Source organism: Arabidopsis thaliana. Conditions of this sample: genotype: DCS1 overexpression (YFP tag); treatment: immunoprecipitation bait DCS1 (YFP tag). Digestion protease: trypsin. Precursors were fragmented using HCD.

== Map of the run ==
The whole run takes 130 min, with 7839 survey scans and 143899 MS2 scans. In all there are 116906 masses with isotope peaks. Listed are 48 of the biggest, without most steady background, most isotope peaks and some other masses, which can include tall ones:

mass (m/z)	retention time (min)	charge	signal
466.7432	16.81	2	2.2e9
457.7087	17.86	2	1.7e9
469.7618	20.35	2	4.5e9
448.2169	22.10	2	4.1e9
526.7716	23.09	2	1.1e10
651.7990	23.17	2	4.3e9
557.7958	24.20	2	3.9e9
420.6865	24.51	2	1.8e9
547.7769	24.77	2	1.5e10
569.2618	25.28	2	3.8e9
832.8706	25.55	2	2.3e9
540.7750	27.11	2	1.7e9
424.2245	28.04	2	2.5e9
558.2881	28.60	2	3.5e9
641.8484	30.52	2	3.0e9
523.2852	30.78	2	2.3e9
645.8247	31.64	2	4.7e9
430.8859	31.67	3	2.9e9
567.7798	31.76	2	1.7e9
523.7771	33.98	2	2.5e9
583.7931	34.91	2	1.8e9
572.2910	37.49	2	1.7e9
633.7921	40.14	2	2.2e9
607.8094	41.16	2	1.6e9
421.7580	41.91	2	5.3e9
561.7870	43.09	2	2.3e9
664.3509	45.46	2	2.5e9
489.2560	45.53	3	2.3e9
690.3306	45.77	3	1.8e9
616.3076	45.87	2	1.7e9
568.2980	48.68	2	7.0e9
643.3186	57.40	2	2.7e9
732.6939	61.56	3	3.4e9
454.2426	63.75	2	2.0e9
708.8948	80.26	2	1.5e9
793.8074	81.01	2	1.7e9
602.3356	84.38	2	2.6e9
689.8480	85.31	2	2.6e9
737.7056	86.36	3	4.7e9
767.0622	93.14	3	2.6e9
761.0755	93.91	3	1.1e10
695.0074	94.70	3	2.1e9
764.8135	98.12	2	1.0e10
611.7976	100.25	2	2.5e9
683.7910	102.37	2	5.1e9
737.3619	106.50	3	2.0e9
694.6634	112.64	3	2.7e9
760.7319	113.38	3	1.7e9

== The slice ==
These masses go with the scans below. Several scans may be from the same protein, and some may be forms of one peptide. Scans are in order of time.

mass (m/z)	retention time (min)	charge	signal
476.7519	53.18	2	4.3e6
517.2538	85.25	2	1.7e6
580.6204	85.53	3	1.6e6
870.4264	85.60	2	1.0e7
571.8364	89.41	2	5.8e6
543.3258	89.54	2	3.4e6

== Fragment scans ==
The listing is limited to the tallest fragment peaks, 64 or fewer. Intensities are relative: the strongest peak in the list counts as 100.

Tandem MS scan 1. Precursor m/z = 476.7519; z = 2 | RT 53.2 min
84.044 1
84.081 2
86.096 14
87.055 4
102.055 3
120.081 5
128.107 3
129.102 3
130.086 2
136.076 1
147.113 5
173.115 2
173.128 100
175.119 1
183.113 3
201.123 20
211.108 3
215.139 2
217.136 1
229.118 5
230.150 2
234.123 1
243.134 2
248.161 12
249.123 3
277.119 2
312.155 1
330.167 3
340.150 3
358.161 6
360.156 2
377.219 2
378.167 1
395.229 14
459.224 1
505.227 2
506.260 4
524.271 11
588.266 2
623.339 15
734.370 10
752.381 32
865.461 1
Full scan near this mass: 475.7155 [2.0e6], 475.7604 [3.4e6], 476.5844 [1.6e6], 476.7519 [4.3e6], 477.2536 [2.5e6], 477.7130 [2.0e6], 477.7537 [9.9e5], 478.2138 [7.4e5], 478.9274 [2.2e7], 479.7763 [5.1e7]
Candidates:
  SLEVEFTK	0.99
Protein: Signal peptide peptidase (SPP, O81062)
Peak annotations: 84.04: imm. E-H2O | 84.08: imm. K-NH3 | 86.10: imm. L/I | 102.06: imm. E | 120.08: imm. F | 129.10: y1-H2O | 130.09: y1-NH3 | 147.11: y1 | 173.13: a2 | 183.11: b2-H2O | 201.12: b2 | 211.11: int. EV-H2O | 215.14: int. LE-CO | 229.12: int. EV | 230.15: y2-H2O | 243.13: int. LE | 248.16: y2 | 249.12: int. FT | 277.12: int. EF | 312.16: b3-H2O | 330.17: b3 | 340.15: int. EVE-H2O | 358.16: int. EVE | 360.16: int. EFT-H2O | 377.22: y3-H2O | 378.17: int. EFT | 395.23: y3 | 505.23: int. EVEF | 506.26: y4-H2O | 524.27: y4 | 623.34: y5 | 734.37: y6-H2O | 752.38: y6 | 865.46: y7

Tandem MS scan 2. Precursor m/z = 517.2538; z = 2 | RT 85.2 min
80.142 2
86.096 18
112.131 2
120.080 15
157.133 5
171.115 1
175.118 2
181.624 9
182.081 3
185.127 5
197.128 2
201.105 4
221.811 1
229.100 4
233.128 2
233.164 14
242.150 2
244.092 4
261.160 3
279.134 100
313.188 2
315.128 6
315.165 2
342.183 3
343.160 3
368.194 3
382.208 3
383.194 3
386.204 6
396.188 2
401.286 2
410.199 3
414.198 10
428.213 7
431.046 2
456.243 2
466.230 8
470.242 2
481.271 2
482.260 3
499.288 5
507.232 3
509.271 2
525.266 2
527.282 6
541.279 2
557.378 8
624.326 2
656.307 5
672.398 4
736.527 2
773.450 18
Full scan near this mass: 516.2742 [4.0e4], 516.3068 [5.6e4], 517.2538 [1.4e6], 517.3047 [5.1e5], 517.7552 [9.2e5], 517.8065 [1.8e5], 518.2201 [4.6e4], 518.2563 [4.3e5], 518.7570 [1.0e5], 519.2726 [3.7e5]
Candidates:
  IAGADVPMPY	0.99
Protein: Pyruvate dehydrogenase E1 component subunit beta-1, mitochondrial (PDH2, Q38799)
Peak annotations: 86.10: imm. L/I | 157.13: a2 | 182.08: y1 | 185.13: b2 | 197.13: int. VP | 201.11: int. PM-CO | 229.10: int. PM | 242.15: b3 | 244.09: int. GAD | 279.13: y2 | 313.19: b4 | 315.13: int. AGAD | 343.16: int. GADV | 383.19: int. ADVP | 410.20: b5-H2O | 428.21: b5 | 499.29: a6 | 507.23: y4 | 509.27: b6-H2O | 527.28: b6 | 624.33: b7

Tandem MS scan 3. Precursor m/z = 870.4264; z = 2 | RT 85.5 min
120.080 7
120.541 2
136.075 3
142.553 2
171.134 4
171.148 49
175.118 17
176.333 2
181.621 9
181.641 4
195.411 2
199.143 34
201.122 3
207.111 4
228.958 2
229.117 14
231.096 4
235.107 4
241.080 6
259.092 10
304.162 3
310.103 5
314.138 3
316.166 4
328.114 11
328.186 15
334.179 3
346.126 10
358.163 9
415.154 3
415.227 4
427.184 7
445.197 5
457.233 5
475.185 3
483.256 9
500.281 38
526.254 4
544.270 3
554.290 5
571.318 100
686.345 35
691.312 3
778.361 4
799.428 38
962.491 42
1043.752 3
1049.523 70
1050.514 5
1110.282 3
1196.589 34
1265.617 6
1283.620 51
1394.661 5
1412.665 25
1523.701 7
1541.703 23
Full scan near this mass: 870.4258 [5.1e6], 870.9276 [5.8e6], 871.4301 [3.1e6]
Candidates:
  VVEESFSYLDAPVER	0.99
Protein: Pyruvate dehydrogenase E1 component subunit beta-1, mitochondrial (PDH2, Q38799)
Peak annotations: 120.08: imm. F | 136.08: imm. Y | 171.15: a2 | 175.12: y1 | 199.14: b2 | 201.12: int. VE-CO | 207.11: int. SF-CO | 229.12: int. VE | 231.10: int. EE-CO | 235.11: int. SF | 241.08: int. EE-H2O | 259.09: int. EE | 304.16: y2 | 328.11: int. EES-H2O | 328.19: b3 | 346.13: int. EES | 358.16: int. VEE | 457.23: b4 | 483.26: y4-NH3 | 500.28: y4 | 526.25: b5-H2O | 554.29: y5-NH3 | 571.32: y5 | 686.35: y6 | 778.36: b7 | 799.43: y7 | 962.49: y8 | 1049.52: y9 | 1196.59: y10 | 1265.62: y11-H2O | 1283.62: y11 | 1394.66: y12-H2O | 1412.67: y12 | 1523.70: y13-H2O | 1541.70: y13

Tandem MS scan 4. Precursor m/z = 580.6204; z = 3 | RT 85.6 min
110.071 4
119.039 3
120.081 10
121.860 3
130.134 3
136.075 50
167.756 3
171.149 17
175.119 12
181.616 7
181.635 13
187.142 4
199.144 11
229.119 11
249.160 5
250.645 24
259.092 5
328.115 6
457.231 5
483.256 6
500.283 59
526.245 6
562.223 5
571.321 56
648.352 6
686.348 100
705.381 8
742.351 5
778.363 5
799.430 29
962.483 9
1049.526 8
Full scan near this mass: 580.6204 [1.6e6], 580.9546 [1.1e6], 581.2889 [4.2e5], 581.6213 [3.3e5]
The same neutral mass as scan 3, in a different charge state and at about the same time. Shared peaks include scan 3's b4, b7, y1, y4, y5, y6, y7 and y9.
Candidates:
  VVEESFSYLDAPVER	0.99
Protein: Pyruvate dehydrogenase E1 component subunit beta-1, mitochondrial (PDH2, Q38799)
Peak annotations: 120.08: imm. F | 136.08: imm. Y | 171.15: a2 | 175.12: y1 | 199.14: b2 | 229.12: int. VE | 250.65: y4 2+ | 259.09: int. EE | 457.23: b4 | 483.26: y4-NH3 | 500.28: y4 | 571.32: y5 | 686.35: y6 | 778.36: b7 | 799.43: y7 | 1049.53: y9

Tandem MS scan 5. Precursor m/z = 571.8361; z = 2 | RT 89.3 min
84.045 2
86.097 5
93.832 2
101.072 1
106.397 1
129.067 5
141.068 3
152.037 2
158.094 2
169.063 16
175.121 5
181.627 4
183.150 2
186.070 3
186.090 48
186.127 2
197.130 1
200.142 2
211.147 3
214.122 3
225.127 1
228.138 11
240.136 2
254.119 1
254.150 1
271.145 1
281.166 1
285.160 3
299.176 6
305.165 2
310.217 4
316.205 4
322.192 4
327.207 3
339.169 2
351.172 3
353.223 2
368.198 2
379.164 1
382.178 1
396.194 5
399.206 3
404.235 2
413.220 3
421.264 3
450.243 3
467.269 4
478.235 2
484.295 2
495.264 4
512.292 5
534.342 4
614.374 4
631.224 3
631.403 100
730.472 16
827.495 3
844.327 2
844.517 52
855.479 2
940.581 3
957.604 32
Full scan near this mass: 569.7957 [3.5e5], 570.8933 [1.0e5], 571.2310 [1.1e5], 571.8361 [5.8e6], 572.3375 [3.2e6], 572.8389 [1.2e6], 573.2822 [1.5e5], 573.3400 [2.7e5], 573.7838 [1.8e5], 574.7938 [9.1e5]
Candidates:
  GQINVPIVFR	0.99
Protein: Pyruvate dehydrogenase E1 component subunit beta-1, mitochondrial (PDH2, Q38799)
Peak annotations: 84.05: imm. Q-NH3 | 86.10: imm. L/I | 101.07: imm. Q | 158.09: a2 | 169.06: b2-NH3 | 175.12: y1 | 183.15: int. PI-CO | 186.09: b2 | 186.13: int. NV-CO | 197.13: int. VP | 200.14: int. IN-CO | 211.15: int. PI | 214.12: int. NV | 228.14: int. IN | 281.17: b3-H2O | 299.18: b3 | 305.17: y2-NH3 | 310.22: int. VPI | 316.21: y5 2+ | 322.19: y2 | 327.21: int. INV | 396.19: b4-NH3 | 404.24: y3-NH3 | 413.22: b4 | 421.26: y3 | 484.30: a5 | 495.26: b5-NH3 | 512.29: b5 | 614.37: y5-NH3 | 631.40: y5 | 730.47: y6 | 827.50: y7-NH3 | 844.52: y7 | 940.58: y8-NH3 | 957.60: y8

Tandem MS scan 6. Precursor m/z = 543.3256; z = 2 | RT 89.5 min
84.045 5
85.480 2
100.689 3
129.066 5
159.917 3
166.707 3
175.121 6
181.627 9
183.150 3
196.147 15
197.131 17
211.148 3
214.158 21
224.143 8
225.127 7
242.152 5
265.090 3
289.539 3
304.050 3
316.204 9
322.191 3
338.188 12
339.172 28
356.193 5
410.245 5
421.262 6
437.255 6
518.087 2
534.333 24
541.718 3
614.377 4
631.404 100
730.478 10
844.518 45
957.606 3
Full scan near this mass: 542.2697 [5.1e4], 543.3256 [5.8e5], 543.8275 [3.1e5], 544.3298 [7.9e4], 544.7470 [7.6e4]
Relative to scan 5, the neutral mass is about 57.02 Da lighter. Shared peaks include scan 5's y1, y2, y3, y5, y5 2+, y6, y7 and y8. Shifted by that mass: that scan's b3 to 242.15 (b2 here), b4 to 356.19 (b3 here).
Candidates:
  QINVPIVFR	0.99
Protein: Pyruvate dehydrogenase E1 component subunit beta-1, mitochondrial (PDH2, Q38799)
Peak annotations: 84.05: imm. Q-NH3 | 175.12: y1 | 183.15: int. PI-CO | 197.13: int. VP | 211.15: int. PI | 214.16: a2 | 224.14: b2-H2O | 225.13: b2-NH3 | 242.15: b2 | 316.20: y5 2+ | 322.19: y2 | 338.19: b3-H2O | 339.17: b3-NH3 | 356.19: b3 | 421.26: y3 | 437.26: b4-H2O | 534.33: y4 | 614.38: y5-NH3 | 631.40: y5 | 730.48: y6 | 844.52: y7 | 957.61: y8

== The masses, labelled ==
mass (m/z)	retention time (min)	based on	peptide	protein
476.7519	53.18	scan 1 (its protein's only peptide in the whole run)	SLEVEFTK	SPP (rests on one peptide)
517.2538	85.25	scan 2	IAGADVPMPY	PDH2
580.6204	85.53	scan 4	VVEESFSYLDAPVER	PDH2
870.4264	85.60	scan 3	VVEESFSYLDAPVER	PDH2
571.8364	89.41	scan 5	GQINVPIVFR	PDH2
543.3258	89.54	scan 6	QINVPIVFR	PDH2

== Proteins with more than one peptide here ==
- Scans 2, 3, 4, 5 and 6: 4 peptides of Pyruvate dehydrogenase E1 component subunit beta-1, mitochondrial (PDH2, Q38799). These scans cover residues 139-148 and 312-336 of its 363 residues.